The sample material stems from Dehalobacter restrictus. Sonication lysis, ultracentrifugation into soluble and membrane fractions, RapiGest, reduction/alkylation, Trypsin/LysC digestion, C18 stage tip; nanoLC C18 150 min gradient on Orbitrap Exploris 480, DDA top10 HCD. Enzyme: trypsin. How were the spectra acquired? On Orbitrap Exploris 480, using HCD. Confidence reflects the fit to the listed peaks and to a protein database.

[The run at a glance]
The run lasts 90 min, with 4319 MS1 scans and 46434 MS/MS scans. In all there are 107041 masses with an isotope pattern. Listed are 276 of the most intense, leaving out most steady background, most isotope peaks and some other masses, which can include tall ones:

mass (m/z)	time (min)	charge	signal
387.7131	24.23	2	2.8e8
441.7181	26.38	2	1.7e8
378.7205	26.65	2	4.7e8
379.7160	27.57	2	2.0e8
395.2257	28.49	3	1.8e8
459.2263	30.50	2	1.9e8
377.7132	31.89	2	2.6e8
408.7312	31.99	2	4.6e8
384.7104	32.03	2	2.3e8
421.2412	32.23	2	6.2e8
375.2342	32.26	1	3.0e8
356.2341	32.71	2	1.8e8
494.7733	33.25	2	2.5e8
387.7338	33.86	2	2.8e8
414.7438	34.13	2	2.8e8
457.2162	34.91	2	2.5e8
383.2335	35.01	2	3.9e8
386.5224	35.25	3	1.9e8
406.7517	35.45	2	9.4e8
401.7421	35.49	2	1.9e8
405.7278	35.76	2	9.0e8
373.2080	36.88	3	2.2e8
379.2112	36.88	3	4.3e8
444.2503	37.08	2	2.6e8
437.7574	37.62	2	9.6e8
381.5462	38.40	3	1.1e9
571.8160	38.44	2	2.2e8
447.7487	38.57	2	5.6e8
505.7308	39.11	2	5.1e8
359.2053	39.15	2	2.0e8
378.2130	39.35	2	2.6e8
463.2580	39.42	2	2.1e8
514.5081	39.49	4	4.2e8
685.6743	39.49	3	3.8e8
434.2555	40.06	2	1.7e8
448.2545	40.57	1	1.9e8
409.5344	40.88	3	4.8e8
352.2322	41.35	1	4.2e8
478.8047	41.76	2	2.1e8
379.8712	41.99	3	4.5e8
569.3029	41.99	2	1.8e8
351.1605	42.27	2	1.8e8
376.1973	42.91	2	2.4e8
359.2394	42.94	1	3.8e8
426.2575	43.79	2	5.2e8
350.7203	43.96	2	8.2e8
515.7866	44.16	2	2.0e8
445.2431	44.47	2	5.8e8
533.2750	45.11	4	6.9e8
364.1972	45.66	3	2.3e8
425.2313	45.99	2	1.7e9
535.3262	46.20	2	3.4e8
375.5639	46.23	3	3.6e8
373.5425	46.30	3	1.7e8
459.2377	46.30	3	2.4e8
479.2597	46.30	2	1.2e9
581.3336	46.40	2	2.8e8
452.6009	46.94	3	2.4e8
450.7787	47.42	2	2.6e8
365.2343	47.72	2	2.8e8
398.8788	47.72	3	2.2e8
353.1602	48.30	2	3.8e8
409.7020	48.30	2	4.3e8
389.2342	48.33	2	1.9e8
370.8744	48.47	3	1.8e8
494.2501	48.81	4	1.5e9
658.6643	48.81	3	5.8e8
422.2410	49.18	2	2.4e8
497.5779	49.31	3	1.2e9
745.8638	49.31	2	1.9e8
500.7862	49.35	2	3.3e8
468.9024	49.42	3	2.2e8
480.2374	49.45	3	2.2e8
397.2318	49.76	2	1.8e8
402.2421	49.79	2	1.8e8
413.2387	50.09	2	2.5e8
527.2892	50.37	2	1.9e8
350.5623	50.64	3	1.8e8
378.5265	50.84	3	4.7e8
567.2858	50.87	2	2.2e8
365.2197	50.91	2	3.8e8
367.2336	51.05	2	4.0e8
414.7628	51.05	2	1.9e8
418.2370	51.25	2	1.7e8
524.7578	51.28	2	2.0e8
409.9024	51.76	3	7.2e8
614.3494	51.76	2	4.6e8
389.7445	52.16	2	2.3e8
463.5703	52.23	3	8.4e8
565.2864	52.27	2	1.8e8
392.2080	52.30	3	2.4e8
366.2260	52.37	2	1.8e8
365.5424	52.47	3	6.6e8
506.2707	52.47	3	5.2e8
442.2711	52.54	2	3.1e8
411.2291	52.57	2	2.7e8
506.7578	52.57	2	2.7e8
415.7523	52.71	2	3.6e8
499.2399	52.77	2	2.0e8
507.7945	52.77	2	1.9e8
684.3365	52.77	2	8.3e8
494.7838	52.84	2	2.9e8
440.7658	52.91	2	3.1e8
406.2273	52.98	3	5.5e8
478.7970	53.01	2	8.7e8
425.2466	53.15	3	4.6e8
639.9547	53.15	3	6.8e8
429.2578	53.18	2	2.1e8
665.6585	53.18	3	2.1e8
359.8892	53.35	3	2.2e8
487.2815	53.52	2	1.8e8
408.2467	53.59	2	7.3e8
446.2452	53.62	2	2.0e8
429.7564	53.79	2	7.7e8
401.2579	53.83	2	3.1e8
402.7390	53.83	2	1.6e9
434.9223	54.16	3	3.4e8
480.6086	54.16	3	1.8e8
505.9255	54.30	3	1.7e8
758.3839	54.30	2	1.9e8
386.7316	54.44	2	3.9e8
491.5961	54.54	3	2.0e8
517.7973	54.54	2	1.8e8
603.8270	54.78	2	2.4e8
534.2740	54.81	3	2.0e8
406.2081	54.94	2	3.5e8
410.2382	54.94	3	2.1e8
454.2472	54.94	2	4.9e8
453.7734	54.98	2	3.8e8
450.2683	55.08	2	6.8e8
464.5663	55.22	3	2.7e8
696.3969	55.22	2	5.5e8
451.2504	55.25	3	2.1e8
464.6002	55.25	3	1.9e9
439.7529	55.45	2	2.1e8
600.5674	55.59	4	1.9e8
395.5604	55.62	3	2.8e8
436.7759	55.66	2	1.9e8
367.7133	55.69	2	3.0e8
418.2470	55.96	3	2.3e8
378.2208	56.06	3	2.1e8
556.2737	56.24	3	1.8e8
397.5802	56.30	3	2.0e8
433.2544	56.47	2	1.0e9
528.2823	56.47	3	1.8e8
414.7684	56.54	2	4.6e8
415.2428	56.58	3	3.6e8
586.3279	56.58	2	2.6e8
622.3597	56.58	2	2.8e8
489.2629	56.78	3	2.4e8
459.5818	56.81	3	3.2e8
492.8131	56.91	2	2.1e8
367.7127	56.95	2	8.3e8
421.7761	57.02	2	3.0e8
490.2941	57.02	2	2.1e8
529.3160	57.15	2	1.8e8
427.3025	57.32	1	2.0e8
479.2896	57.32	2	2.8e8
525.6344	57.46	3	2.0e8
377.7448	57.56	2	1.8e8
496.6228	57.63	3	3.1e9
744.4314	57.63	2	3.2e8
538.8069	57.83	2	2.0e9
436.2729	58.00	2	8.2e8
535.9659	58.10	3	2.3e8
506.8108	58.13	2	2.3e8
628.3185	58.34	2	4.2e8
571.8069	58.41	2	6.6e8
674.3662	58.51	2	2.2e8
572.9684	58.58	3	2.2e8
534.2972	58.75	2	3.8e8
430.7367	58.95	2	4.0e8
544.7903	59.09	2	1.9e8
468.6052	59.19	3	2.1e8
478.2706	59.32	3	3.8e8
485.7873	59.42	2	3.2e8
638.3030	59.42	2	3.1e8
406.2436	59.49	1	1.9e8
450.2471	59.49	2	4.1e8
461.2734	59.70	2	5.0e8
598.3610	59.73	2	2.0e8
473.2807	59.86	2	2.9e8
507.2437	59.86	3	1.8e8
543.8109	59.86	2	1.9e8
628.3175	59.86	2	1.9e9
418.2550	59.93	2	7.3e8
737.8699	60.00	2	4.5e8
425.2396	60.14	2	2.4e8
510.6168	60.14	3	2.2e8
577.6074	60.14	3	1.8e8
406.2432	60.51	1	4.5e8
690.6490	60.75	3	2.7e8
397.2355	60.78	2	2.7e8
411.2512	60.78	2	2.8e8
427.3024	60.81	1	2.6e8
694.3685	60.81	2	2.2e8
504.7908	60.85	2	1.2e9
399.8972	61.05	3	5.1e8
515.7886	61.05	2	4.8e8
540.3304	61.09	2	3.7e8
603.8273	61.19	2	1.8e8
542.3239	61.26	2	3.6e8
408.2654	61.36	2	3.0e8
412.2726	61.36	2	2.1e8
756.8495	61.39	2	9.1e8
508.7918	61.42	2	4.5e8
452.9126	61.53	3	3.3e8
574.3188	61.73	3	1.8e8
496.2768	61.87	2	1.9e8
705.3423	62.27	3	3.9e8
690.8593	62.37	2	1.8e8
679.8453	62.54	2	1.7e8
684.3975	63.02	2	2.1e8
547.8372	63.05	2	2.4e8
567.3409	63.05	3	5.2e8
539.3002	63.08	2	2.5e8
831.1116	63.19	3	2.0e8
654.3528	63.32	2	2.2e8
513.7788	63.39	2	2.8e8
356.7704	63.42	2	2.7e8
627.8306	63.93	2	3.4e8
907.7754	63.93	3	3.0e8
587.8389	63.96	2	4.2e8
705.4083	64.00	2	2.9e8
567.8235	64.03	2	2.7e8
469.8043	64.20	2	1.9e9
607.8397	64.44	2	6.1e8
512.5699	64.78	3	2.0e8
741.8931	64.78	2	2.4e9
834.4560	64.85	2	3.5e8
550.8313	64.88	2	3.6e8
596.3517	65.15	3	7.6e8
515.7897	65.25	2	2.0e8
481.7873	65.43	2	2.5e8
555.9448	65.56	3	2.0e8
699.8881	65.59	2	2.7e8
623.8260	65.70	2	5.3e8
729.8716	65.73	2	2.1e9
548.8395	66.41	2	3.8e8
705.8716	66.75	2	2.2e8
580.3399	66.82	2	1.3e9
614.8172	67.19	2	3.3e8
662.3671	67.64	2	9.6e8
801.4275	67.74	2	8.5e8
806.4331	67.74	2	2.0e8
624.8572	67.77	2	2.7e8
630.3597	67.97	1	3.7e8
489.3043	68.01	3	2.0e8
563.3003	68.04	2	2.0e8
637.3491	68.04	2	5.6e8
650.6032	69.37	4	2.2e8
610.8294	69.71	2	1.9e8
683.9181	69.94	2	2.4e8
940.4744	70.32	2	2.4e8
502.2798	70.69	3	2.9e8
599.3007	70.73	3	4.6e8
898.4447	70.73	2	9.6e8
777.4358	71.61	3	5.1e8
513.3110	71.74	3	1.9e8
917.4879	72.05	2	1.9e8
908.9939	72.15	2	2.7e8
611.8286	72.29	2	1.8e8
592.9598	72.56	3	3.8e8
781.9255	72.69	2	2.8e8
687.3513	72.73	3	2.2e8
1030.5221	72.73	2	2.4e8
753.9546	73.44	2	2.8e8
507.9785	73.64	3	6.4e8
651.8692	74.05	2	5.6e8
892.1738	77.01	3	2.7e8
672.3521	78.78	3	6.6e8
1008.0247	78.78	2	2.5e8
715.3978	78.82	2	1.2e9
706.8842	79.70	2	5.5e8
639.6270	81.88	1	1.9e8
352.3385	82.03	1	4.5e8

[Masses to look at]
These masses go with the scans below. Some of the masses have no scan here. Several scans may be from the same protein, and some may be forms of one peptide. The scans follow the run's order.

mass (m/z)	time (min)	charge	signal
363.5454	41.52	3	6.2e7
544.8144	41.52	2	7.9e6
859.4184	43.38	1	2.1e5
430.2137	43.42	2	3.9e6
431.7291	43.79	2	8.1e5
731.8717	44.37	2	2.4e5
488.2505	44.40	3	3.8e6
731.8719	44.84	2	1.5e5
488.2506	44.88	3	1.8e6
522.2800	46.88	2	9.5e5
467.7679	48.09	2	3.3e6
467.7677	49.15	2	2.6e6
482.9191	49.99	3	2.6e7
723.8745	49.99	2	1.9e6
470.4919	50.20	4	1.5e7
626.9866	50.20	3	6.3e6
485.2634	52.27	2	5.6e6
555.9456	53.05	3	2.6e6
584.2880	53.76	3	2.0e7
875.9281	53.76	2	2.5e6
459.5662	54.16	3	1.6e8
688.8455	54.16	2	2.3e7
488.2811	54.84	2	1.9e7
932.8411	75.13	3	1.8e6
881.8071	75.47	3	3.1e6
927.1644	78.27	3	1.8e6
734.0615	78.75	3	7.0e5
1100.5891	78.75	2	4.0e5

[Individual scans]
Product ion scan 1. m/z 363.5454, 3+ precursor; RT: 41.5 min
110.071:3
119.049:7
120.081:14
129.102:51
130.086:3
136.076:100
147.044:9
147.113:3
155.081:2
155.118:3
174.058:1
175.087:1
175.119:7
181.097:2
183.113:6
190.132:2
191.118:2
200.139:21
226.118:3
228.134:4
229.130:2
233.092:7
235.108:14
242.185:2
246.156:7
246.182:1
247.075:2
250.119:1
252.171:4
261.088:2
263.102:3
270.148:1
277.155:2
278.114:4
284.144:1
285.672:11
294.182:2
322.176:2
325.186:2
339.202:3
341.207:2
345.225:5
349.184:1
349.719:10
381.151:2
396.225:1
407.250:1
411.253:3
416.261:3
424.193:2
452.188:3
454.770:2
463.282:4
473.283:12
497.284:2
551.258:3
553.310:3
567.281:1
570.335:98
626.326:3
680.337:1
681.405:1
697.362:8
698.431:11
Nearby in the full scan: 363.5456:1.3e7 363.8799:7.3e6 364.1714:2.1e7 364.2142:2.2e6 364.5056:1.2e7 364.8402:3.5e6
Fragment matches:
mz,ion
175.12,y1
246.16,y2
345.23,y3
416.26,y4
473.28,y5
570.34,y6
285.67,y6^2
698.43,y7
349.72,y7^2
463.28,y9^2
278.11,b2
229.13,y2-NH3
553.31,y6-NH3
277.16,y6-NH3^2
681.41,y7-NH3
341.21,y7-NH3^2
454.77,y9-NH3^2
261.09,b2-NH3
250.12,a2
155.08,int(PG)
200.14,int(NI-CO)
226.12,int(PGA)
228.13,int(NI)
242.19,int(IK)
325.19,int(PGAV)
396.23,int(PGAVA)
136.08,imm(Y)
Match: YNIKPGAVAR
How sure: confident
From: Nickel-dependent hydrogenase large subunit (GQ588_03000, A0A857DEJ3)

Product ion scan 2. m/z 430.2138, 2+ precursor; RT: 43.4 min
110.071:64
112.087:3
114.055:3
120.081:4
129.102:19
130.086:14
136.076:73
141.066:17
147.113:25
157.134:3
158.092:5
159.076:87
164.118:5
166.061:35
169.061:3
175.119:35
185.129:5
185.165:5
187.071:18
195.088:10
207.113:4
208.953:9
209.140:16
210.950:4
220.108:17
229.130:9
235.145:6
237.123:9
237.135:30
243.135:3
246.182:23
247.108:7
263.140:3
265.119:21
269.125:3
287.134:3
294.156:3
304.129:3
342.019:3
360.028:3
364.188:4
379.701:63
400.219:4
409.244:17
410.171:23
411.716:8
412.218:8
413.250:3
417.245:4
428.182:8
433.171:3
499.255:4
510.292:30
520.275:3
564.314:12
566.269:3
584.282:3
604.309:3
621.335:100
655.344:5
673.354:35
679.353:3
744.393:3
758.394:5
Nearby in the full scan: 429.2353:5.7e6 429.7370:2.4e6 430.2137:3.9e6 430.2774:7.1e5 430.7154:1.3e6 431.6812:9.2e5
Fragment matches:
mz,ion
147.11,y1
246.18,y2
409.24,y3
510.29,y4
673.35,y5
744.39,y6
187.07,b2
129.10,y1-H2O
130.09,y1-NH3
655.34,y5-H2O
364.19,y6-NH3^2
169.06,b2-H2O
433.17,b4-H2O
159.08,a2
410.17,int(YTY-H2O)
428.18,int(YTY)
136.08,imm(Y)
Match: DAYTYVK
How sure: confident
From: Nickel-dependent hydrogenase large subunit (GQ588_03000, A0A857DEJ3)
Further peaks fit a co-eluting peptide: VHGFLER, charge 2, m/z 429.24; its peaks: y1 175.12, b2 237.14, b3 294.16, y3 417.25, y4 564.31, y5 621.34, y6 758.39

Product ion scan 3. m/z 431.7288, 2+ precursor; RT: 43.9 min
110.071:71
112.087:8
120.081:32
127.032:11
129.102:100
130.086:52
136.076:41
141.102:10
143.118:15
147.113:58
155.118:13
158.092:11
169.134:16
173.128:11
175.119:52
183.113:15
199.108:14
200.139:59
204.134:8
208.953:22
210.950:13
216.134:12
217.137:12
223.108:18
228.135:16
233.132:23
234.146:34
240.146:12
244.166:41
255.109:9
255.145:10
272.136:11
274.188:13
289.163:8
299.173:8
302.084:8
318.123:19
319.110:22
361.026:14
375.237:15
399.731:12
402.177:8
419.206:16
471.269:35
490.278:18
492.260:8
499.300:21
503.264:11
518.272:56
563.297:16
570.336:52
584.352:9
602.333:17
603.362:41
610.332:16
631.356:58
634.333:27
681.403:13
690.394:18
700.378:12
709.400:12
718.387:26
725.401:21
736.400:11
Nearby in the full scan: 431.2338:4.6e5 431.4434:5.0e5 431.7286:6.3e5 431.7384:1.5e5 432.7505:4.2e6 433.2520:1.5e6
Fragment matches:
mz,ion
147.11,y1
244.17,y2
503.26,y4
602.33,y5
129.10,y1-H2O
130.09,y1-NH3
233.13,a2
399.73,precursor-CH4SO^2
Match: M[+15.9949]LVMQPK
How sure: fairly confident
From: Nickel-dependent hydrogenase large subunit (GQ588_03000, A0A857DEJ3)

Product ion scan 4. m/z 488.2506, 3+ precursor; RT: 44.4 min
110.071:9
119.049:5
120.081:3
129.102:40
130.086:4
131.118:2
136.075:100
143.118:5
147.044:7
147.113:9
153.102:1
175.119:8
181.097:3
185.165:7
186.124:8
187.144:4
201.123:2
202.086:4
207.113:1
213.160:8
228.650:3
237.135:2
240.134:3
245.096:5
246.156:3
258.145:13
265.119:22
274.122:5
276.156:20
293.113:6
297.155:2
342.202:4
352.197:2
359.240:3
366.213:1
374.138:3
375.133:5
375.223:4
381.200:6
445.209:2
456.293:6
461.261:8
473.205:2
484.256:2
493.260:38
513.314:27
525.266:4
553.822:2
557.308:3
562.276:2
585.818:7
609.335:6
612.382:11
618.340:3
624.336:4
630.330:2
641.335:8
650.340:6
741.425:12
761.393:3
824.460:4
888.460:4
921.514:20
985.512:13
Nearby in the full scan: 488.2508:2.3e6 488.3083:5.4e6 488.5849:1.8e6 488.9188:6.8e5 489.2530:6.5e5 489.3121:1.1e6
Fragment matches:
mz,ion
175.12,y1
246.16,y2
359.24,y3
456.29,y4
228.65,y4^2
513.31,y5
612.38,y6
741.43,y7
888.46,y8
985.51,y9
493.26,y9^2
557.31,y10^2
585.82,y11^2
650.34,y12^2
293.11,b2
824.46,y8-CH4SO
921.51,y9-CH4SO
461.26,y9-CH4SO^2
484.26,y9-H2O^2
553.82,y11-CH4SO^2
618.34,y12-CH4SO^2
641.34,y12-H2O^2
265.12,a2
186.12,int(GK)
245.10,int(PM[+15.9949])
374.14,int(PM[+15.9949]E)
473.21,int(PM[+15.9949]EV)
136.08,imm(Y)
Match: YEGKPM[+15.9949]EVGPLAR
How sure: confident
From: Nickel-dependent hydrogenase large subunit (GQ588_03000, A0A857DEJ3)
Further peaks fit a co-eluting peptide: TLHVSGFSK, charge 2, m/z 488.27; its peaks: y1 147.11, b3 352.20, y5 525.27, y6 624.34, y7 761.39

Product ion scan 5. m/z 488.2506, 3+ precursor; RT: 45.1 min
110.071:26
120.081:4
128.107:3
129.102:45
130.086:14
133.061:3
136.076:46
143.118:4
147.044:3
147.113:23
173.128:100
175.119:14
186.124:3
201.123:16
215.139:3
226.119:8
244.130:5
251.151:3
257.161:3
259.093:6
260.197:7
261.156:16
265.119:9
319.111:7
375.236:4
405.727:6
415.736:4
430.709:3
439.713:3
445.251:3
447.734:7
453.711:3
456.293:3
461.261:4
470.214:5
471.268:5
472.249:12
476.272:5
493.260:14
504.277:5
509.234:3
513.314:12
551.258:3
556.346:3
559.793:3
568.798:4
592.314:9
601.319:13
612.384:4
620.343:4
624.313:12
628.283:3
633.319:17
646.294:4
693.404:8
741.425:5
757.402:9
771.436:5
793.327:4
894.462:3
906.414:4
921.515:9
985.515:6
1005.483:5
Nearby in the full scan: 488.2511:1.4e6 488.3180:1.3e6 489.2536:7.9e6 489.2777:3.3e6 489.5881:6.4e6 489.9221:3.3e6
Same precursor as scan 4. Recurring here: that scan's y1, y4, y5, y6, y7, y9 and y9^2.
Fragment matches:
mz,ion
175.12,y1
456.29,y4
513.31,y5
257.16,y5^2
612.38,y6
741.43,y7
985.52,y9
493.26,y9^2
921.52,y9-CH4SO
461.26,y9-CH4SO^2
265.12,a2
136.08,imm(Y)
Match: YEGKPM[+15.9949]EVGPLAR
How sure: confident
From: Nickel-dependent hydrogenase large subunit (GQ588_03000, A0A857DEJ3)

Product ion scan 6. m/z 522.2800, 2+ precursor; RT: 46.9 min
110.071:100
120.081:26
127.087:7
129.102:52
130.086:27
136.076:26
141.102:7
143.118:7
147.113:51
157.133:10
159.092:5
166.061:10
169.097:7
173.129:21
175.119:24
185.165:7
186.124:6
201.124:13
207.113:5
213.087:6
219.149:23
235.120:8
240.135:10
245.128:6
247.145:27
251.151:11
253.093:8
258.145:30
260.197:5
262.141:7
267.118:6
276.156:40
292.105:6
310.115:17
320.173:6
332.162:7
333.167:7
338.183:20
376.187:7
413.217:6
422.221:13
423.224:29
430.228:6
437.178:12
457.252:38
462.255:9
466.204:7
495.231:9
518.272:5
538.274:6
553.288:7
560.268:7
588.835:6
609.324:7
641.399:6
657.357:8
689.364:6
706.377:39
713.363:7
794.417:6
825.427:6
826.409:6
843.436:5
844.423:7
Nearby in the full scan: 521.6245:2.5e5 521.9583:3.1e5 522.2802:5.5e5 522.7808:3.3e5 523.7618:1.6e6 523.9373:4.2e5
Fragment matches:
mz,ion
147.11,y1
262.14,y2
462.26,y4
609.32,y5
706.38,y6
843.44,y7
422.22,y7^2
201.12,b2
338.18,b3
129.10,y1-H2O
130.09,y1-NH3
825.43,y7-H2O
826.41,y7-NH3
413.22,y7-H2O^2
320.17,b3-H2O
173.13,a2
332.16,int(PFS)
560.27,int(PFSID)
110.07,imm(H)
120.08,imm(F)
Match: TVHPFSIDK
How sure: confident
From: Nickel-dependent hydrogenase large subunit (GQ588_03000, A0A857DEJ3)

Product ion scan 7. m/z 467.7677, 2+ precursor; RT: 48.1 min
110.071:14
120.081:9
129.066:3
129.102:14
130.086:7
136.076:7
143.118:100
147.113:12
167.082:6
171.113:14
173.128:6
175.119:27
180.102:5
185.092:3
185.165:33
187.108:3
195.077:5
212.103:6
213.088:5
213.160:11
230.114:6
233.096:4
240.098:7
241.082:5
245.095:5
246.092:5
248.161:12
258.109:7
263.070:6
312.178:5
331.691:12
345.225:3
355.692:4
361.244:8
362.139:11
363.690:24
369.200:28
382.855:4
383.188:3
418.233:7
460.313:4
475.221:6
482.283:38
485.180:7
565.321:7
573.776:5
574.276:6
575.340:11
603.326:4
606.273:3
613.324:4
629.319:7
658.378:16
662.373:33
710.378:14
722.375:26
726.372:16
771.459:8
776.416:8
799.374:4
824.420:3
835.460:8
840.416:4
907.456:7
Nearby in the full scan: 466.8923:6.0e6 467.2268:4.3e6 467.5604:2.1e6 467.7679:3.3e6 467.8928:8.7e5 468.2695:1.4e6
Fragment matches:
mz,ion
147.11,y1
248.16,y2
361.24,y3
460.31,y4
575.34,y5
722.38,y6
835.46,y7
418.23,y7^2
213.16,b2
475.22,b4
129.10,y1-H2O
130.09,y1-NH3
658.38,y6-CH4SO
771.46,y7-CH4SO
185.17,a2
362.14,int(M[+15.9949]DV)
Match: VLM[+15.9949]DVITK
How sure: confident
From: Nickel-dependent hydrogenase large subunit (GQ588_03000, A0A857DEJ3)
Further peaks fit a co-eluting peptide: GLQEMNPM[+15.9949]LGHR, charge 3, m/z 466.89; its peaks: b2 171.11, y1 175.12, y2 312.18, y3 369.20, y4 482.28, y5 629.32, y6 726.37, y7 840.42

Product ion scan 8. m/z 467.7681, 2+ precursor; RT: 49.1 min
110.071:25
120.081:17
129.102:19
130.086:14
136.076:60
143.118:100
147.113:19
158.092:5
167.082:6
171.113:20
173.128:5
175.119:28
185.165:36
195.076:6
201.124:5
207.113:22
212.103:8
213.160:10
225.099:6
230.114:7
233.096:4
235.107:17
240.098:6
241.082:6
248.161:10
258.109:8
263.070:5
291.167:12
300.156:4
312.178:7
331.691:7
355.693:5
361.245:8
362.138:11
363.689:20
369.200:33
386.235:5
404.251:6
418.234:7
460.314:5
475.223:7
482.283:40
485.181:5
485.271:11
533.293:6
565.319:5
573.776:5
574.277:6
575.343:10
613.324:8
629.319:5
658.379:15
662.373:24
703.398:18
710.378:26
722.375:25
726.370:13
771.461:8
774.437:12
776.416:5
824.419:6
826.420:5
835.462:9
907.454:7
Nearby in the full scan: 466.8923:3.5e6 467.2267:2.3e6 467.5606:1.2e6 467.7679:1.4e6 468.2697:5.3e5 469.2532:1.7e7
The same precursor as scan 7. The peaks in common include scan 7's y1, y2, y3, y4, y5, y6, y7 and y7^2.
Fragment matches:
mz,ion
147.11,y1
248.16,y2
361.25,y3
460.31,y4
575.34,y5
722.38,y6
835.46,y7
418.23,y7^2
213.16,b2
475.22,b4
129.10,y1-H2O
130.09,y1-NH3
658.38,y6-CH4SO
771.46,y7-CH4SO
386.24,y7-CH4SO^2
185.17,a2
Match: VLM[+15.9949]DVITK
How sure: confident
From: Nickel-dependent hydrogenase large subunit (GQ588_03000, A0A857DEJ3)
Further peaks fit a co-eluting peptide: GLQEMNPM[+15.9949]LGHR, charge 3, m/z 466.89; its peaks: b2 171.11, y1 175.12, y2 312.18, y3 369.20, y4 482.28, y5 629.32, y6 726.37

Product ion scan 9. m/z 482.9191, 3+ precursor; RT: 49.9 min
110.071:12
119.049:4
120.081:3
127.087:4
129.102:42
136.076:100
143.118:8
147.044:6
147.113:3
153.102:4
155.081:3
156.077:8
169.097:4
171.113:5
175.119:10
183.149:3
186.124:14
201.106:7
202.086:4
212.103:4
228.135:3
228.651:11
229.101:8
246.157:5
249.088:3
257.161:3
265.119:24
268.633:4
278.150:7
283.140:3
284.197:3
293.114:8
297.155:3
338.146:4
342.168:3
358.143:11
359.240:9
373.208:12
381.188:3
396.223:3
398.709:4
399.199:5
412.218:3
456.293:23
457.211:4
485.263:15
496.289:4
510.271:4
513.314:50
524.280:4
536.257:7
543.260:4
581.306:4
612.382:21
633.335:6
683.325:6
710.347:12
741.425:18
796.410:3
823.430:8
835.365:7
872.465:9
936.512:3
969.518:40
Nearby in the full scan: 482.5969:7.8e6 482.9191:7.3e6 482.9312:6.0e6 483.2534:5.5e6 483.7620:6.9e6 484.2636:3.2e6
Relative to scan 4, this peptide measures about 15.99 Da lighter. Shared peaks include that scan's y1, y2, y3, y4, y4^2, y5, y6 and y7. Shifted by that mass, divided by the ion's charge: scan 4's y8 to 872.47, y9 to 969.52, y9^2 to 485.26.
Fragment matches:
mz,ion
175.12,y1
246.16,y2
359.24,y3
456.29,y4
228.65,y4^2
513.31,y5
257.16,y5^2
612.38,y6
741.43,y7
872.47,y8
969.52,y9
485.26,y9^2
293.11,b2
835.37,b7
496.29,y5-NH3
633.34,y12-H2O^2
265.12,a2
127.09,int(GP-CO)
155.08,int(GP)
186.12,int(GK)
201.11,int(PM-CO)
229.10,int(PM)
358.14,int(PME)
412.22,int(EGKP)
457.21,int(PMEV)
136.08,imm(Y)
Match: YEGKPMEVGPLAR
How sure: confident
From: Nickel-dependent hydrogenase large subunit (GQ588_03000, A0A857DEJ3)
Further peaks fit a co-eluting peptide: NPAVQIIEAHPEK, charge 3, m/z 482.60; its peaks: y1 147.11, b2 212.10, b3 283.14, y3 373.21, y5 581.31, y6 710.35, y7 823.43, b9 936.51

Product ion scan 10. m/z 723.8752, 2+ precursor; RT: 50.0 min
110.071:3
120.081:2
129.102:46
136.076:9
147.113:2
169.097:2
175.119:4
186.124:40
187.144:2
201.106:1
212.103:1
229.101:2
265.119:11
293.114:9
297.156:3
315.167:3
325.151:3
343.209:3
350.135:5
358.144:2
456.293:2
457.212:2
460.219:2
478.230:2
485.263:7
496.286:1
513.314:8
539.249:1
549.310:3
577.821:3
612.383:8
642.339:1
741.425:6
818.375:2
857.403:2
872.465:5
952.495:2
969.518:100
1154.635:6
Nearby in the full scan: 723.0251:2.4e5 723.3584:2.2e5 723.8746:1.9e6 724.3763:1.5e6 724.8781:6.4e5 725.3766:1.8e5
Same neutral mass as scan 9, at another charge and at about the same time. Shared peaks include scan 9's y1, y4, y5, y6, y7, y8, y9 and y9^2.
Fragment matches:
mz,ion
175.12,y1
456.29,y4
513.31,y5
612.38,y6
741.43,y7
872.47,y8
969.52,y9
485.26,y9^2
549.31,y10^2
1154.64,y11
577.82,y11^2
642.34,y12^2
293.11,b2
350.14,b3
478.23,b4
496.29,y5-NH3
952.50,y9-NH3
460.22,b4-H2O
265.12,a2
186.12,int(GK)
201.11,int(PM-CO)
229.10,int(PM)
297.16,int(EGK-H2O)
315.17,int(EGK)
358.14,int(PME)
457.21,int(PMEV)
136.08,imm(Y)
Match: YEGKPMEVGPLAR
How sure: confident
From: Nickel-dependent hydrogenase large subunit (GQ588_03000, A0A857DEJ3)

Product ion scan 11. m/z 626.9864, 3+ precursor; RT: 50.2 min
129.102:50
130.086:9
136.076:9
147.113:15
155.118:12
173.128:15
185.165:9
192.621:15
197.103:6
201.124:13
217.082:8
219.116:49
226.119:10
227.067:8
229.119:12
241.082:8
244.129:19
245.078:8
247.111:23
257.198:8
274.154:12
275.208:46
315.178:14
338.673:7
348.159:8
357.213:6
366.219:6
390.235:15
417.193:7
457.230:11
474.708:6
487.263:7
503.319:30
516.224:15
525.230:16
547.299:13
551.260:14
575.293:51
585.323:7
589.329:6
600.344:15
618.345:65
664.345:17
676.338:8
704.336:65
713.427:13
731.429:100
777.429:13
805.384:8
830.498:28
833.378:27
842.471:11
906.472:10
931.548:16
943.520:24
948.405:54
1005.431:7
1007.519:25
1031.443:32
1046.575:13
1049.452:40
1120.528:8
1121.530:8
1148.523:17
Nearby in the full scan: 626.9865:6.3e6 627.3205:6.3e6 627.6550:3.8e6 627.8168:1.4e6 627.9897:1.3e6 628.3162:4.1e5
Fragment matches:
mz,ion
147.11,y1
275.21,y2
390.24,y3
503.32,y4
618.35,y5
731.43,y6
366.22,y6^2
830.50,y7
931.55,y8
1046.58,y9
315.18,b3
575.29,b5
704.34,b6
833.38,b7
417.19,b7^2
948.41,b8
474.71,b8^2
1049.45,b9
525.23,b9^2
1148.52,b10
129.10,y1-H2O
130.09,y1-NH3
257.20,y2-H2O
357.21,y6-H2O^2
197.10,b2-NH3
1031.44,b9-H2O
516.22,b9-H2O^2
547.30,a5
676.34,a6
805.38,a7
1120.53,a10
173.13,int(TV-CO)
201.12,int(TV)
217.08,int(DT)
227.07,int(ED-H2O)
229.12,int(ID)
244.13,int(DK)
245.08,int(ED)
457.23,int(IDLD)
136.08,imm(Y)
1121.53,a10 iso1
Match: GRTPYEEDTVIDLDKK
How sure: confident
From: Nickel-dependent hydrogenase large subunit (GQ588_03000, A0A857DEJ3)

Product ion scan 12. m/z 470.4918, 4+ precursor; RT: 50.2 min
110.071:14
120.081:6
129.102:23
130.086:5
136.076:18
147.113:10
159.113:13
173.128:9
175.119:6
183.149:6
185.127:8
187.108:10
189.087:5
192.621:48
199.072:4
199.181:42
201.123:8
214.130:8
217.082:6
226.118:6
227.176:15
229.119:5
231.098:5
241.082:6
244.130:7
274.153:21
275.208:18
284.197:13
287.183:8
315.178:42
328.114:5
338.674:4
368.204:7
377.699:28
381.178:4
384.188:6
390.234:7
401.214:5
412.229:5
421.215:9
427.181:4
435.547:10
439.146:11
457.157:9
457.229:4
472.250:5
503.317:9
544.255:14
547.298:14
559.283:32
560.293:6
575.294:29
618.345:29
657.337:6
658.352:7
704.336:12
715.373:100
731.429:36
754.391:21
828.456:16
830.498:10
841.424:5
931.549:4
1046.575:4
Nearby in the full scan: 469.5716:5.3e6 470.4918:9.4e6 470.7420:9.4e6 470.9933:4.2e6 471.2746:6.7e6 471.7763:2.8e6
Same neutral mass as scan 11, at another charge and at about the same time. The peaks in common include scan 11's y2, y3, y4, y5, y6, y7, y8 and y9.
Fragment matches:
mz,ion
147.11,y1
275.21,y2
390.23,y3
503.32,y4
618.35,y5
731.43,y6
830.50,y7
931.55,y8
1046.58,y9
214.13,b2
315.18,b3
412.23,b4
575.29,b5
704.34,b6
129.10,y1-H2O
130.09,y1-NH3
187.11,y3-NH3^2
287.18,a3
547.30,a5
457.23,int(IDLD)
136.08,imm(Y)
Match: GRTPYEEDTVIDLDKK
How sure: confident
From: Nickel-dependent hydrogenase large subunit (GQ588_03000, A0A857DEJ3)
Further peaks fit a co-eluting peptide: ILGVSAPER, charge 2, m/z 471.27; its peaks: y1 175.12, b2 227.18, b3 284.20, y3 401.21, y4 472.25, y5 559.28, y6 658.35, y7 715.37, y8 828.46

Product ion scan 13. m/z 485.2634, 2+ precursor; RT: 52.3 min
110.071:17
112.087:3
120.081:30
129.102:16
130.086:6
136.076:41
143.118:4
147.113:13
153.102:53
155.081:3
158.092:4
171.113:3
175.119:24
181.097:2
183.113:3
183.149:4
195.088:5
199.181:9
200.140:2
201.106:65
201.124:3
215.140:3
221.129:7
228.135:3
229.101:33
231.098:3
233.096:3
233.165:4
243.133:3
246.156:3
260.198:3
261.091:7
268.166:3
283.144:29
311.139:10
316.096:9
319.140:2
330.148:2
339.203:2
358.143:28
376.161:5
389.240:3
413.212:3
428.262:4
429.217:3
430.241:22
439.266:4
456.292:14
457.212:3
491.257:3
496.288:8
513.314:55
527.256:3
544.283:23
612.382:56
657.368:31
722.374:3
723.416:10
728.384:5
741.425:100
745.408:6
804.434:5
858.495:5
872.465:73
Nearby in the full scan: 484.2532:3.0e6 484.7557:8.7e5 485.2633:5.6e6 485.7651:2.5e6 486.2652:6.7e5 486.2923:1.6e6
Relative to scan 9, this peptide measures about 477.22 Da lighter. Recurring here: that scan's y1, y2, y4, y5, y6, y7 and y8. Shifted by that mass: that scan's b7 to 358.14 (b3 here).
Fragment matches:
mz,ion
175.12,y1
246.16,y2
456.29,y4
513.31,y5
612.38,y6
741.43,y7
872.47,y8
229.10,b2
358.14,b3
457.21,b4
158.09,y1-NH3
439.27,y4-NH3
496.29,y5-NH3
723.42,y7-H2O
201.11,a2
330.15,a3
429.22,a4
155.08,int(GP)
233.10,int(ME-CO)
261.09,int(ME)
268.17,int(GPL)
339.20,int(GPLA)
112.09,imm(R-NH3)
Match: PMEVGPLAR
How sure: confident
From: Nickel-dependent hydrogenase large subunit (GQ588_03000, A0A857DEJ3)

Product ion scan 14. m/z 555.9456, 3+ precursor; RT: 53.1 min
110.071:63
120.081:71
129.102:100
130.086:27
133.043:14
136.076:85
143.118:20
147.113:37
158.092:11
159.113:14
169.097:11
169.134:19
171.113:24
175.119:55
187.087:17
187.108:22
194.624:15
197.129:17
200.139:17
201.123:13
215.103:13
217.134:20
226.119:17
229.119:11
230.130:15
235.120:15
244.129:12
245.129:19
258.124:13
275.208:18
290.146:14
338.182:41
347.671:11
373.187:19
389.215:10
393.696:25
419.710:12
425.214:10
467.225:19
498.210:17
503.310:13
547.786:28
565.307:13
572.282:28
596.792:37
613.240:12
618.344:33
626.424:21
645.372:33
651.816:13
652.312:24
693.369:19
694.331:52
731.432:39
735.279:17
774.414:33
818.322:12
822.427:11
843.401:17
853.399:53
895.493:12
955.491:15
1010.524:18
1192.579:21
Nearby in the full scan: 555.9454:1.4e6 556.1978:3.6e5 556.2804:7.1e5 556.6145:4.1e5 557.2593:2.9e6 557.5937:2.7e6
Compared with scan 11, the neutral mass is about 213.12 Da lighter. Recurring here: scan 11's y1, y2, y4, y5 and y6. Shifted by that mass: that scan's b8 to 735.28 (b6 here).
Fragment matches:
mz,ion
147.11,y1
275.21,y2
503.31,y4
618.34,y5
731.43,y6
735.28,b6
129.10,y1-H2O
130.09,y1-NH3
187.11,y3-NH3^2
818.32,b7-H2O
171.11,a2
136.08,imm(Y)
Match: TPYEEDTVIDLDKK
How sure: fairly confident
From: Nickel-dependent hydrogenase large subunit (GQ588_03000, A0A857DEJ3)

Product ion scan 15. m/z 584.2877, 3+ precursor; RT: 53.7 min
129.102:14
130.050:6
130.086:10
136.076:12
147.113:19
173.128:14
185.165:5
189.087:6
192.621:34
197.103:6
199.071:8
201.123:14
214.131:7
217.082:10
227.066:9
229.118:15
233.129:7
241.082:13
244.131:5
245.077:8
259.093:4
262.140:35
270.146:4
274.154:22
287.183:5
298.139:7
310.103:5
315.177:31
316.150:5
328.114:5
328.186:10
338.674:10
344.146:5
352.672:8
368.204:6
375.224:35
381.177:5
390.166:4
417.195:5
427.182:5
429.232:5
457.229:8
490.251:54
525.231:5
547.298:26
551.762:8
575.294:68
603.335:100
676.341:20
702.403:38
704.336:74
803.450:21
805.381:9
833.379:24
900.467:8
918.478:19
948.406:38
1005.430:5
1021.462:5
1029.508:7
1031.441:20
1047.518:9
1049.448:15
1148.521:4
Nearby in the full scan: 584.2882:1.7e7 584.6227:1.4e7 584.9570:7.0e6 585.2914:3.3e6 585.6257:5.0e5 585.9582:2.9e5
Compared with scan 11, the neutral mass is about 128.10 Da lighter. Shared peaks include scan 11's b6, b7, b7^2, b8, b9, b9^2, b10 and y1. Shifted by that mass: scan 11's y3 to 262.14 (y2 here), y4 to 375.22 (y3 here), y5 to 490.25 (y4 here), y6 to 603.34 (y5 here), y7 to 702.40 (y6 here).
Fragment matches:
mz,ion
147.11,y1
262.14,y2
375.22,y3
490.25,y4
603.34,y5
702.40,y6
803.45,y7
918.48,y8
1047.52,y9
214.13,b2
315.18,b3
575.29,b5
704.34,b6
352.67,b6^2
833.38,b7
417.20,b7^2
948.41,b8
1049.45,b9
525.23,b9^2
1148.52,b10
129.10,y1-H2O
130.09,y1-NH3
244.13,y2-H2O
900.47,y8-H2O
1029.51,y9-H2O
197.10,b2-NH3
1031.44,b9-H2O
287.18,a3
547.30,a5
676.34,a6
805.38,a7
1021.46,a9
173.13,int(TV-CO)
189.09,int(DT-CO)
199.07,int(DT-H2O)
201.12,int(TV)
217.08,int(DT)
227.07,int(ED-H2O)
229.12,int(ID)
241.08,int(EE-H2O)
245.08,int(ED)
259.09,int(EE)
298.14,int(DTV-H2O)
316.15,int(DTV)
328.19,int(VID)
344.15,int(DLD)
390.17,int(PYE)
429.23,int(DTVI)
457.23,int(IDLD)
136.08,imm(Y)
Match: GRTPYEEDTVIDLDK
How sure: confident
From: Nickel-dependent hydrogenase large subunit (GQ588_03000, A0A857DEJ3)

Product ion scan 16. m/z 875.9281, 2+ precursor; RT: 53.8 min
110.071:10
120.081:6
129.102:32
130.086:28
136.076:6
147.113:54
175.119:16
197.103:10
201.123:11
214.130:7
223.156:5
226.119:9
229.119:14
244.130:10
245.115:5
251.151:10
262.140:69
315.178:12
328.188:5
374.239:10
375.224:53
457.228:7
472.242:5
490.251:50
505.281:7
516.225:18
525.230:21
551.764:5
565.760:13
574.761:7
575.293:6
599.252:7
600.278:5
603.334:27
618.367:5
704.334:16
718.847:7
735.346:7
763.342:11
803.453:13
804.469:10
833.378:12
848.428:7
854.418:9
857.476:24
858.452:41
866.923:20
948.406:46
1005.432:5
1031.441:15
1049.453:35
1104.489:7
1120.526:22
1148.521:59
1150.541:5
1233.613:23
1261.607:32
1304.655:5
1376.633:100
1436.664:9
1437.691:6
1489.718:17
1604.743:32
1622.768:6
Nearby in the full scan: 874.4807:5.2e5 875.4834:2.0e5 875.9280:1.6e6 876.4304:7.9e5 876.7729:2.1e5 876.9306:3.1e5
The same neutral mass as scan 15, at another charge and at about the same time. Recurring here: that scan's b9^2, b10, y1, y2, y3, y4, y5 and y7.
Fragment matches:
mz,ion
147.11,y1
262.14,y2
375.22,y3
490.25,y4
603.33,y5
803.45,y7
718.85,y12^2
214.13,b2
315.18,b3
575.29,b5
704.33,b6
833.38,b7
948.41,b8
1049.45,b9
525.23,b9^2
1148.52,b10
574.76,b10^2
1261.61,b11
1376.63,b12
1489.72,b13
1604.74,b14
129.10,y1-H2O
130.09,y1-NH3
244.13,y2-H2O
245.12,y2-NH3
472.24,y4-H2O
197.10,b2-NH3
1031.44,b9-H2O
516.23,b9-H2O^2
565.76,b10-H2O^2
1120.53,a10
1233.61,a11
866.92,precursor-H2O^2
201.12,int(TV)
229.12,int(ID)
328.19,int(VID)
457.23,int(IDLD)
136.08,imm(Y)
Match: GRTPYEEDTVIDLDK
How sure: confident
From: Nickel-dependent hydrogenase large subunit (GQ588_03000, A0A857DEJ3)

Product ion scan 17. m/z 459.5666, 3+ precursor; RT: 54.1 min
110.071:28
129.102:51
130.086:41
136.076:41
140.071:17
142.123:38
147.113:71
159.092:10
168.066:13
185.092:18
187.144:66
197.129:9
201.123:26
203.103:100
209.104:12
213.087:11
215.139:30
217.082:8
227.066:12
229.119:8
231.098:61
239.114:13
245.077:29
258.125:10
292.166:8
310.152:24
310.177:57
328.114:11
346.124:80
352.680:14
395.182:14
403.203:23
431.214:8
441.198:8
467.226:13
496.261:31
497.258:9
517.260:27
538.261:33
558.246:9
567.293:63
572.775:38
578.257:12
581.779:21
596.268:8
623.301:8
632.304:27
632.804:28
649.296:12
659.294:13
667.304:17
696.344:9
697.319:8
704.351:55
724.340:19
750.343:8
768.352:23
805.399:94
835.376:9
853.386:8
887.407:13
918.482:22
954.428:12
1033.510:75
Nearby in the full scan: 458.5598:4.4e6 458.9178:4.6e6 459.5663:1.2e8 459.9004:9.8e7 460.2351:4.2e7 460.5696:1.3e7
Fragment matches:
mz,ion
147.11,y1
310.18,y2
567.29,y4
704.35,y5
352.68,y5^2
805.40,y6
403.20,y6^2
918.48,y7
1033.51,y8
517.26,y8^2
581.78,y9^2
632.30,y10^2
215.14,b2
129.10,y1-H2O
130.09,y1-NH3
292.17,y2-H2O
572.78,y9-H2O^2
623.30,y10-H2O^2
197.13,b2-H2O
441.20,b4-H2O
187.14,a2
201.12,int(DI-CO)
203.10,int(TE-CO)
209.10,int(HA)
213.09,int(TE-H2O)
217.08,int(ED-CO)
227.07,int(ED-H2O)
229.12,int(DI)
231.10,int(TE)
239.11,int(TH)
245.08,int(ED)
258.13,int(AW)
310.15,int(THA)
328.11,int(TED-H2O)
346.12,int(TED)
395.18,int(HAW)
467.23,int(DITH)
558.25,int(HAWY)
110.07,imm(H)
136.08,imm(Y)
159.09,imm(W)
632.80,y10^2 iso1
Match: ITEDITHAWYK
How sure: confident
From: Nickel-dependent hydrogenase large subunit (GQ588_03000, A0A857DEJ3)

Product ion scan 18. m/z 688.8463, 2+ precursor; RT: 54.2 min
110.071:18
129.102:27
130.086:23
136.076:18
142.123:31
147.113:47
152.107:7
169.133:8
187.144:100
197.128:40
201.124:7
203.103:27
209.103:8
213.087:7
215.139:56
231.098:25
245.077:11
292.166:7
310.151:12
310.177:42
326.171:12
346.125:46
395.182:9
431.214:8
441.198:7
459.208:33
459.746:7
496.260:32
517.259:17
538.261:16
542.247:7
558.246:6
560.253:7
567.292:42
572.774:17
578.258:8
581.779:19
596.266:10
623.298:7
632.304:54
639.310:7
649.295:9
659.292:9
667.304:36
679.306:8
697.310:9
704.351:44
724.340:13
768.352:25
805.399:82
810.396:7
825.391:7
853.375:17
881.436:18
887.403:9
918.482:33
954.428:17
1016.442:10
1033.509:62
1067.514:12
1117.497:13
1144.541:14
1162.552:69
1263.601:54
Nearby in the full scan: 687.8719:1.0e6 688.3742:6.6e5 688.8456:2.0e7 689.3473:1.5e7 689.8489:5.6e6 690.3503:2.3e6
The same neutral mass as scan 17, at another charge and at about the same time. Shared peaks include scan 17's y4, y5, y6, y7, y8, y8^2, y9^2 and y10^2.
Fragment matches:
mz,ion
147.11,y1
310.18,y2
496.26,y3
567.29,y4
704.35,y5
805.40,y6
918.48,y7
459.75,y7^2
1033.51,y8
517.26,y8^2
1162.55,y9
581.78,y9^2
1263.60,y10
632.30,y10^2
215.14,b2
459.21,b4
810.40,b7
881.44,b8
1067.51,b9
129.10,y1-H2O
130.09,y1-NH3
292.17,y2-H2O
1144.54,y9-H2O
572.77,y9-H2O^2
623.30,y10-H2O^2
197.13,b2-H2O
326.17,b3-H2O
441.20,b4-H2O
187.14,a2
431.21,a4
203.10,int(TE-CO)
209.10,int(HA)
213.09,int(TE-H2O)
231.10,int(TE)
245.08,int(ED)
310.15,int(THA)
346.13,int(TED)
395.18,int(HAW)
558.25,int(HAWY)
110.07,imm(H)
136.08,imm(Y)
Match: ITEDITHAWYK
How sure: confident
From: Nickel-dependent hydrogenase large subunit (GQ588_03000, A0A857DEJ3)

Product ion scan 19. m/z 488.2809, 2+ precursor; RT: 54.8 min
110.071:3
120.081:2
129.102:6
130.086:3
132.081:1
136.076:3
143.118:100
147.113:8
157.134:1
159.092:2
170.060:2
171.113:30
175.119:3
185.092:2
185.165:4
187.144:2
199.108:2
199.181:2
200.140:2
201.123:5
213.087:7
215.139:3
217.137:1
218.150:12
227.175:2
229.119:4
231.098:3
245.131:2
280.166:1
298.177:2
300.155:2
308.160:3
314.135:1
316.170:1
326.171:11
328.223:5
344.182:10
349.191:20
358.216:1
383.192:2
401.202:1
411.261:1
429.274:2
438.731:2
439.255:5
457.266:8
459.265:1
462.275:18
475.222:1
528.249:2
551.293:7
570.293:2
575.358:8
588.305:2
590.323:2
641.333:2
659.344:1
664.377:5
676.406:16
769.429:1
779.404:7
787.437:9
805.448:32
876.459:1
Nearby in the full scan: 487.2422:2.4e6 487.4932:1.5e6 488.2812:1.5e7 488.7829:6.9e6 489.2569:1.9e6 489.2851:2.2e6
Fragment matches:
mz,ion
147.11,y1
218.15,y2
349.19,y3
462.28,y4
575.36,y5
676.41,y6
805.45,y7
171.11,b2
300.16,b3
401.20,b4
129.10,y1-H2O
130.09,y1-NH3
200.14,y2-H2O
201.12,y2-NH3
787.44,y7-H2O
383.19,b4-H2O
143.12,a2
187.14,int(TI-CO)
199.18,int(IL-CO)
213.09,int(ET-H2O)
215.14,int(TI)
217.14,int(LM-CO)
227.18,int(IL)
229.12,int(VE)
231.10,int(ET)
245.13,int(LM)
316.17,int(LMA)
326.17,int(ETI-H2O)
328.22,int(TIL)
344.18,int(ETI)
358.22,int(ILM)
457.27,int(ETIL)
459.27,int(TILM)
Match: AVETILMAK
How sure: confident
From: Nickel-dependent hydrogenase large subunit (GQ588_03000, A0A857DEJ3)

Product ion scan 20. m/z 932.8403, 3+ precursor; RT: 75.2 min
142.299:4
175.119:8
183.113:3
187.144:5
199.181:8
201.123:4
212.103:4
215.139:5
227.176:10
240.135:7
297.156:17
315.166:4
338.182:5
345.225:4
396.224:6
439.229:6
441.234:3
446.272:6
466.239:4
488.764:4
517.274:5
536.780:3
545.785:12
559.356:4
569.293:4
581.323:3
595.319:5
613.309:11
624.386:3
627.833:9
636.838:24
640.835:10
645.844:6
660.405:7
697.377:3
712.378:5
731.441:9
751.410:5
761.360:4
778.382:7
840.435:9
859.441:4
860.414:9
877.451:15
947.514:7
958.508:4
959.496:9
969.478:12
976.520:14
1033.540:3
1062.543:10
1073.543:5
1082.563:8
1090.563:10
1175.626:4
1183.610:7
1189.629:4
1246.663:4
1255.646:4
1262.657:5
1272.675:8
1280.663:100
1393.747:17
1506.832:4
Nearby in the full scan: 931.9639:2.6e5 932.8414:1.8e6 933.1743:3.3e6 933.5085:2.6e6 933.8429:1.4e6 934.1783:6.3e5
Fragment matches:
mz,ion
175.12,y1
338.18,y2
466.24,y3
613.31,y4
712.38,y5
840.44,y6
969.48,y7
1082.56,y8
1183.61,y9
1280.66,y10
640.84,y10^2
1393.75,y11
697.38,y11^2
1506.83,y12
778.38,b7
877.45,b8
439.23,b8^2
976.52,b9
488.76,b9^2
1033.54,b10
517.27,b10^2
1090.56,b11
545.79,b11^2
1189.63,b12
595.32,b12^2
645.84,b13^2
1262.66,y10-H2O
761.36,b7-NH3
859.44,b8-H2O
958.51,b9-H2O
959.50,b9-NH3
1073.54,b11-NH3
536.78,b11-H2O^2
1272.68,b13-H2O
636.84,b13-H2O^2
183.11,int(SI-H2O)
187.14,int(TI-CO)
199.18,int(IL-CO)
201.12,int(SI)
215.14,int(TI)
227.18,int(IL)
315.17,int(GGVT)
441.23,int(PTLE)
569.29,int(PTLEQ)
Match: QPHQSSIVVGGVTILPTLEQVFQYR
How sure: confident
From: Nickel-dependent hydrogenase large subunit (GQ588_03000, A0A857DEJ3)

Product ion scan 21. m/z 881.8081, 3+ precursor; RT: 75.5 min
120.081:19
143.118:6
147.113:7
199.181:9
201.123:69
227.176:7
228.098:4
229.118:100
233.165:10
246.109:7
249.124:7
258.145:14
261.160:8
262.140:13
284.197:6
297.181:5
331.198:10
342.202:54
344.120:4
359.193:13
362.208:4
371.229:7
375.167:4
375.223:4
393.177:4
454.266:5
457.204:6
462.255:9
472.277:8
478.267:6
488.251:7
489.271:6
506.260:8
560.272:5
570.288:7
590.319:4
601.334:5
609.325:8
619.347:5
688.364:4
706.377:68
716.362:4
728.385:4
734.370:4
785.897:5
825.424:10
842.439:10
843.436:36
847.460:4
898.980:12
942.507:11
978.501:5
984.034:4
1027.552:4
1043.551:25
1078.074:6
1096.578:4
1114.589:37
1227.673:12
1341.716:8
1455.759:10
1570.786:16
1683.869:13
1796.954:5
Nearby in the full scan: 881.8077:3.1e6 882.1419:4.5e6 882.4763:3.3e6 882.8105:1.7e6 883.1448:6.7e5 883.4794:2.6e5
Relative to scan 6, this peptide measures about 1599.86 Da heavier. The peaks in common include scan 6's y1, y2, y4, y5, y6 and y7.
Fragment matches:
mz,ion
147.11,y1
262.14,y2
375.22,y3
462.26,y4
609.33,y5
706.38,y6
843.44,y7
942.51,y8
1043.55,y9
1114.59,y10
1227.67,y11
1341.72,y12
1455.76,y13
728.39,y13^2
1570.79,y14
785.90,y14^2
1683.87,y15
842.44,y15^2
1796.95,y16
898.98,y16^2
984.03,y18^2
1027.55,y19^2
1078.07,y20^2
229.12,b2
342.20,b3
489.27,b4
590.32,b5
734.37,b7
847.46,b8
688.36,y6-H2O
825.42,y7-H2O
1096.58,y10-H2O
716.36,b7-H2O
201.12,a2
199.18,int(LL-CO)
227.18,int(LL)
228.10,int(TSG-H2O)
233.17,int(LF-CO)
246.11,int(TSG)
249.12,int(FT)
258.15,int(SGI)
261.16,int(LF)
284.20,int(GII)
344.12,int(DNN)
359.19,int(TSGI)
362.21,int(LFT)
371.23,int(SGII)
393.18,int(FTSG)
457.20,int(LDNN)
560.27,int(PFSID)
120.08,imm(F)
Match: DLLFTSGIILDNNLATVHPFSIDK
How sure: confident
From: Nickel-dependent hydrogenase large subunit (GQ588_03000, A0A857DEJ3)

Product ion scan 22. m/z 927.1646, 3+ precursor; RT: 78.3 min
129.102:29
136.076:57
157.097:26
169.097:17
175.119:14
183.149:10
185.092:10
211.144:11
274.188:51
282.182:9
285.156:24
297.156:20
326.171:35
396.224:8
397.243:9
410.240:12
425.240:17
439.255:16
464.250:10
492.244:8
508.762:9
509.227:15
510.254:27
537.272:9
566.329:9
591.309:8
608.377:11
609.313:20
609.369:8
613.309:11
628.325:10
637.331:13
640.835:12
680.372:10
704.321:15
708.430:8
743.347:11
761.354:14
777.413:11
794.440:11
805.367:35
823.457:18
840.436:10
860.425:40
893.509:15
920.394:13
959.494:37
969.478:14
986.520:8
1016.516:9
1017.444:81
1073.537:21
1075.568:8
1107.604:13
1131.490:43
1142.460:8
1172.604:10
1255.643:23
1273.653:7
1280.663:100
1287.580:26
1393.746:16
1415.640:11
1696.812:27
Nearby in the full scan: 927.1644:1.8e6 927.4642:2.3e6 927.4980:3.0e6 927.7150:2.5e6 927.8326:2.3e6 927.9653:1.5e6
Compared with scan 20, this peptide measures about 17.03 Da lighter. Recurring here: that scan's y1, y4, y6, y7, y10, y10^2 and y11. Moved by the same mass, divided by the ion's charge: that scan's b7 to 761.35, b8 to 860.43, b9 to 959.49, b10 to 1016.52, b10^2 to 508.76.
Fragment matches:
mz,ion
175.12,y1
613.31,y4
840.44,y6
969.48,y7
1280.66,y10
640.84,y10^2
1393.75,y11
761.35,b7
860.43,b8
959.49,b9
1016.52,b10
508.76,b10^2
1073.54,b11
537.27,b11^2
1172.60,b12
1273.65,b13
637.33,b13^2
743.35,b7-H2O
1255.64,b13-H2O
628.33,b13-H2O^2
1075.57,b21-NH3^2
136.08,imm(Y)
Match: [-17.0265]-QPHQSSIVVGGVTILPTLEQVFQYR
How sure: confident
From: Nickel-dependent hydrogenase large subunit (GQ588_03000, A0A857DEJ3)
Further peaks fit a co-eluting peptide: GVQPLLDAVVDYMPSPLDVPAIQGVNPDTGEEDVR, charge 4, m/z 927.21; its peaks: b2 157.10, y2 274.19, b3 285.16, b6 608.38, y6 704.32, b8 794.44, y7 805.37, b9 893.51, y8 920.39, y9 1017.44, b11 1107.60, y10 1131.49, y12 1287.58, y13 1415.64, y16 1696.81

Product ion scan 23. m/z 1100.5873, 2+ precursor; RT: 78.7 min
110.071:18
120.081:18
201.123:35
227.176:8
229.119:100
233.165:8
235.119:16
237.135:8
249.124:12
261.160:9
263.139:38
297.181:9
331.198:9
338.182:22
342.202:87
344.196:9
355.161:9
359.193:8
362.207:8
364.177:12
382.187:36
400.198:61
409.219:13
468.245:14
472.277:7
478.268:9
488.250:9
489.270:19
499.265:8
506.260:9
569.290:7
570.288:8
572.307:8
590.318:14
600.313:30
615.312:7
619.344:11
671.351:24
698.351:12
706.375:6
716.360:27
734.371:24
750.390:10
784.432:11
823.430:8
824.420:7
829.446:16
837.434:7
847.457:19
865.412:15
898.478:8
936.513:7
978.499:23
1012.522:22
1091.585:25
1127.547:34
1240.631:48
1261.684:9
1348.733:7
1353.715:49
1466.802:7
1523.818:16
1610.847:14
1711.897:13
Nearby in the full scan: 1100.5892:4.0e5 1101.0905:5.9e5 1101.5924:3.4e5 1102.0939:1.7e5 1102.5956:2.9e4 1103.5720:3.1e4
Compared with scan 21, the neutral mass is about 443.24 Da lighter. The peaks in common include scan 21's b2, b3, b4, b5, b7 and b8. Moved by the same mass: that scan's y6 to 263.14 (y2 here), y7 to 400.20 (y3 here), y8 to 499.27 (y4 here), y9 to 600.31 (y5 here), y10 to 671.35 (y6 here).
Fragment matches:
mz,ion
263.14,y2
400.20,y3
499.27,y4
600.31,y5
671.35,y6
784.43,y7
898.48,y8
1012.52,y9
1127.55,y10
1240.63,y11
1353.72,y12
1466.80,y13
1523.82,y14
1610.85,y15
1711.90,y16
229.12,b2
342.20,b3
489.27,b4
590.32,b5
734.37,b7
847.46,b8
382.19,y3-H2O
572.31,b5-H2O
716.36,b7-H2O
829.45,b8-H2O
201.12,a2
706.38,a7
1091.59,precursor-H2O^2
227.18,int(LL)
233.17,int(LF-CO)
235.12,int(HP)
237.14,int(VH)
249.12,int(FT)
261.16,int(LF)
338.18,int(TVH)
344.20,int(LFT-H2O)
359.19,int(TSGI)
362.21,int(LFT)
409.22,int(ATVH)
110.07,imm(H)
120.08,imm(F)
Match: DLLFTSGIILDNNLATVHPF
How sure: confident
From: Nickel-dependent hydrogenase large subunit (GQ588_03000, A0A857DEJ3)

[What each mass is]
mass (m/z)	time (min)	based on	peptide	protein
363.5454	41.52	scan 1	YNIKPGAVAR	Nickel-dependent hydrogenase large subunit (A0A857DEJ3)
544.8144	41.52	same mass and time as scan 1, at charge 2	YNIKPGAVAR	Nickel-dependent hydrogenase large subunit (A0A857DEJ3)
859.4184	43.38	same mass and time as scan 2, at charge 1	DAYTYVK	Nickel-dependent hydrogenase large subunit (A0A857DEJ3)
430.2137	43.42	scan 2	DAYTYVK	Nickel-dependent hydrogenase large subunit (A0A857DEJ3)
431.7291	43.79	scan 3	M[+15.9949]LVMQPK	Nickel-dependent hydrogenase large subunit (A0A857DEJ3)
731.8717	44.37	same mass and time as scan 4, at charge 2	YEGKPM[+15.9949]EVGPLAR	Nickel-dependent hydrogenase large subunit (A0A857DEJ3)
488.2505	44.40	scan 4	YEGKPM[+15.9949]EVGPLAR	Nickel-dependent hydrogenase large subunit (A0A857DEJ3)
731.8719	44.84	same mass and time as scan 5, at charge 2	YEGKPM[+15.9949]EVGPLAR	Nickel-dependent hydrogenase large subunit (A0A857DEJ3)
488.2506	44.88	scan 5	YEGKPM[+15.9949]EVGPLAR	Nickel-dependent hydrogenase large subunit (A0A857DEJ3)
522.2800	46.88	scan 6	TVHPFSIDK	Nickel-dependent hydrogenase large subunit (A0A857DEJ3)
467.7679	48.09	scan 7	VLM[+15.9949]DVITK	Nickel-dependent hydrogenase large subunit (A0A857DEJ3)
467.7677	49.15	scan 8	VLM[+15.9949]DVITK	Nickel-dependent hydrogenase large subunit (A0A857DEJ3)
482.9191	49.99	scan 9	YEGKPMEVGPLAR	Nickel-dependent hydrogenase large subunit (A0A857DEJ3)
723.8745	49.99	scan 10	YEGKPMEVGPLAR	Nickel-dependent hydrogenase large subunit (A0A857DEJ3)
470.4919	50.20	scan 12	GRTPYEEDTVIDLDKK	Nickel-dependent hydrogenase large subunit (A0A857DEJ3)
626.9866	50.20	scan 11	GRTPYEEDTVIDLDKK	Nickel-dependent hydrogenase large subunit (A0A857DEJ3)
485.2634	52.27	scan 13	PMEVGPLAR	Nickel-dependent hydrogenase large subunit (A0A857DEJ3)
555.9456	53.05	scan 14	TPYEEDTVIDLDKK	Nickel-dependent hydrogenase large subunit (A0A857DEJ3)
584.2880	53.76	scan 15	GRTPYEEDTVIDLDK	Nickel-dependent hydrogenase large subunit (A0A857DEJ3)
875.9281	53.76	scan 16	GRTPYEEDTVIDLDK	Nickel-dependent hydrogenase large subunit (A0A857DEJ3)
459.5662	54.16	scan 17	ITEDITHAWYK	Nickel-dependent hydrogenase large subunit (A0A857DEJ3)
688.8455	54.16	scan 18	ITEDITHAWYK	Nickel-dependent hydrogenase large subunit (A0A857DEJ3)
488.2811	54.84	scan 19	AVETILMAK	Nickel-dependent hydrogenase large subunit (A0A857DEJ3)
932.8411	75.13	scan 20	QPHQSSIVVGGVTILPTLEQVFQYR	Nickel-dependent hydrogenase large subunit (A0A857DEJ3)
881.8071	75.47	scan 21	DLLFTSGIILDNNLATVHPFSIDK	Nickel-dependent hydrogenase large subunit (A0A857DEJ3)
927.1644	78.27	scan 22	[-17.0265]-QPHQSSIVVGGVTILPTLEQVFQYR	Nickel-dependent hydrogenase large subunit (A0A857DEJ3)
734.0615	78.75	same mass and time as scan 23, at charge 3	DLLFTSGIILDNNLATVHPF	Nickel-dependent hydrogenase large subunit (A0A857DEJ3)
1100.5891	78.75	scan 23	DLLFTSGIILDNNLATVHPF	Nickel-dependent hydrogenase large subunit (A0A857DEJ3)

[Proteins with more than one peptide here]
- Scans 1, 2, 3, 4, 5, 6, 7, 8, 9, 10, 11, 12, 13, 14, 15, 16, 17, 18, 19, 20, 21, 22 and 23: 15 peptides of Nickel-dependent hydrogenase large subunit (GQ588_03000, A0A857DEJ3). These scans cover residues 197-221, 276-310, 314-336, 340-377 and 382-390 of its 521 residues.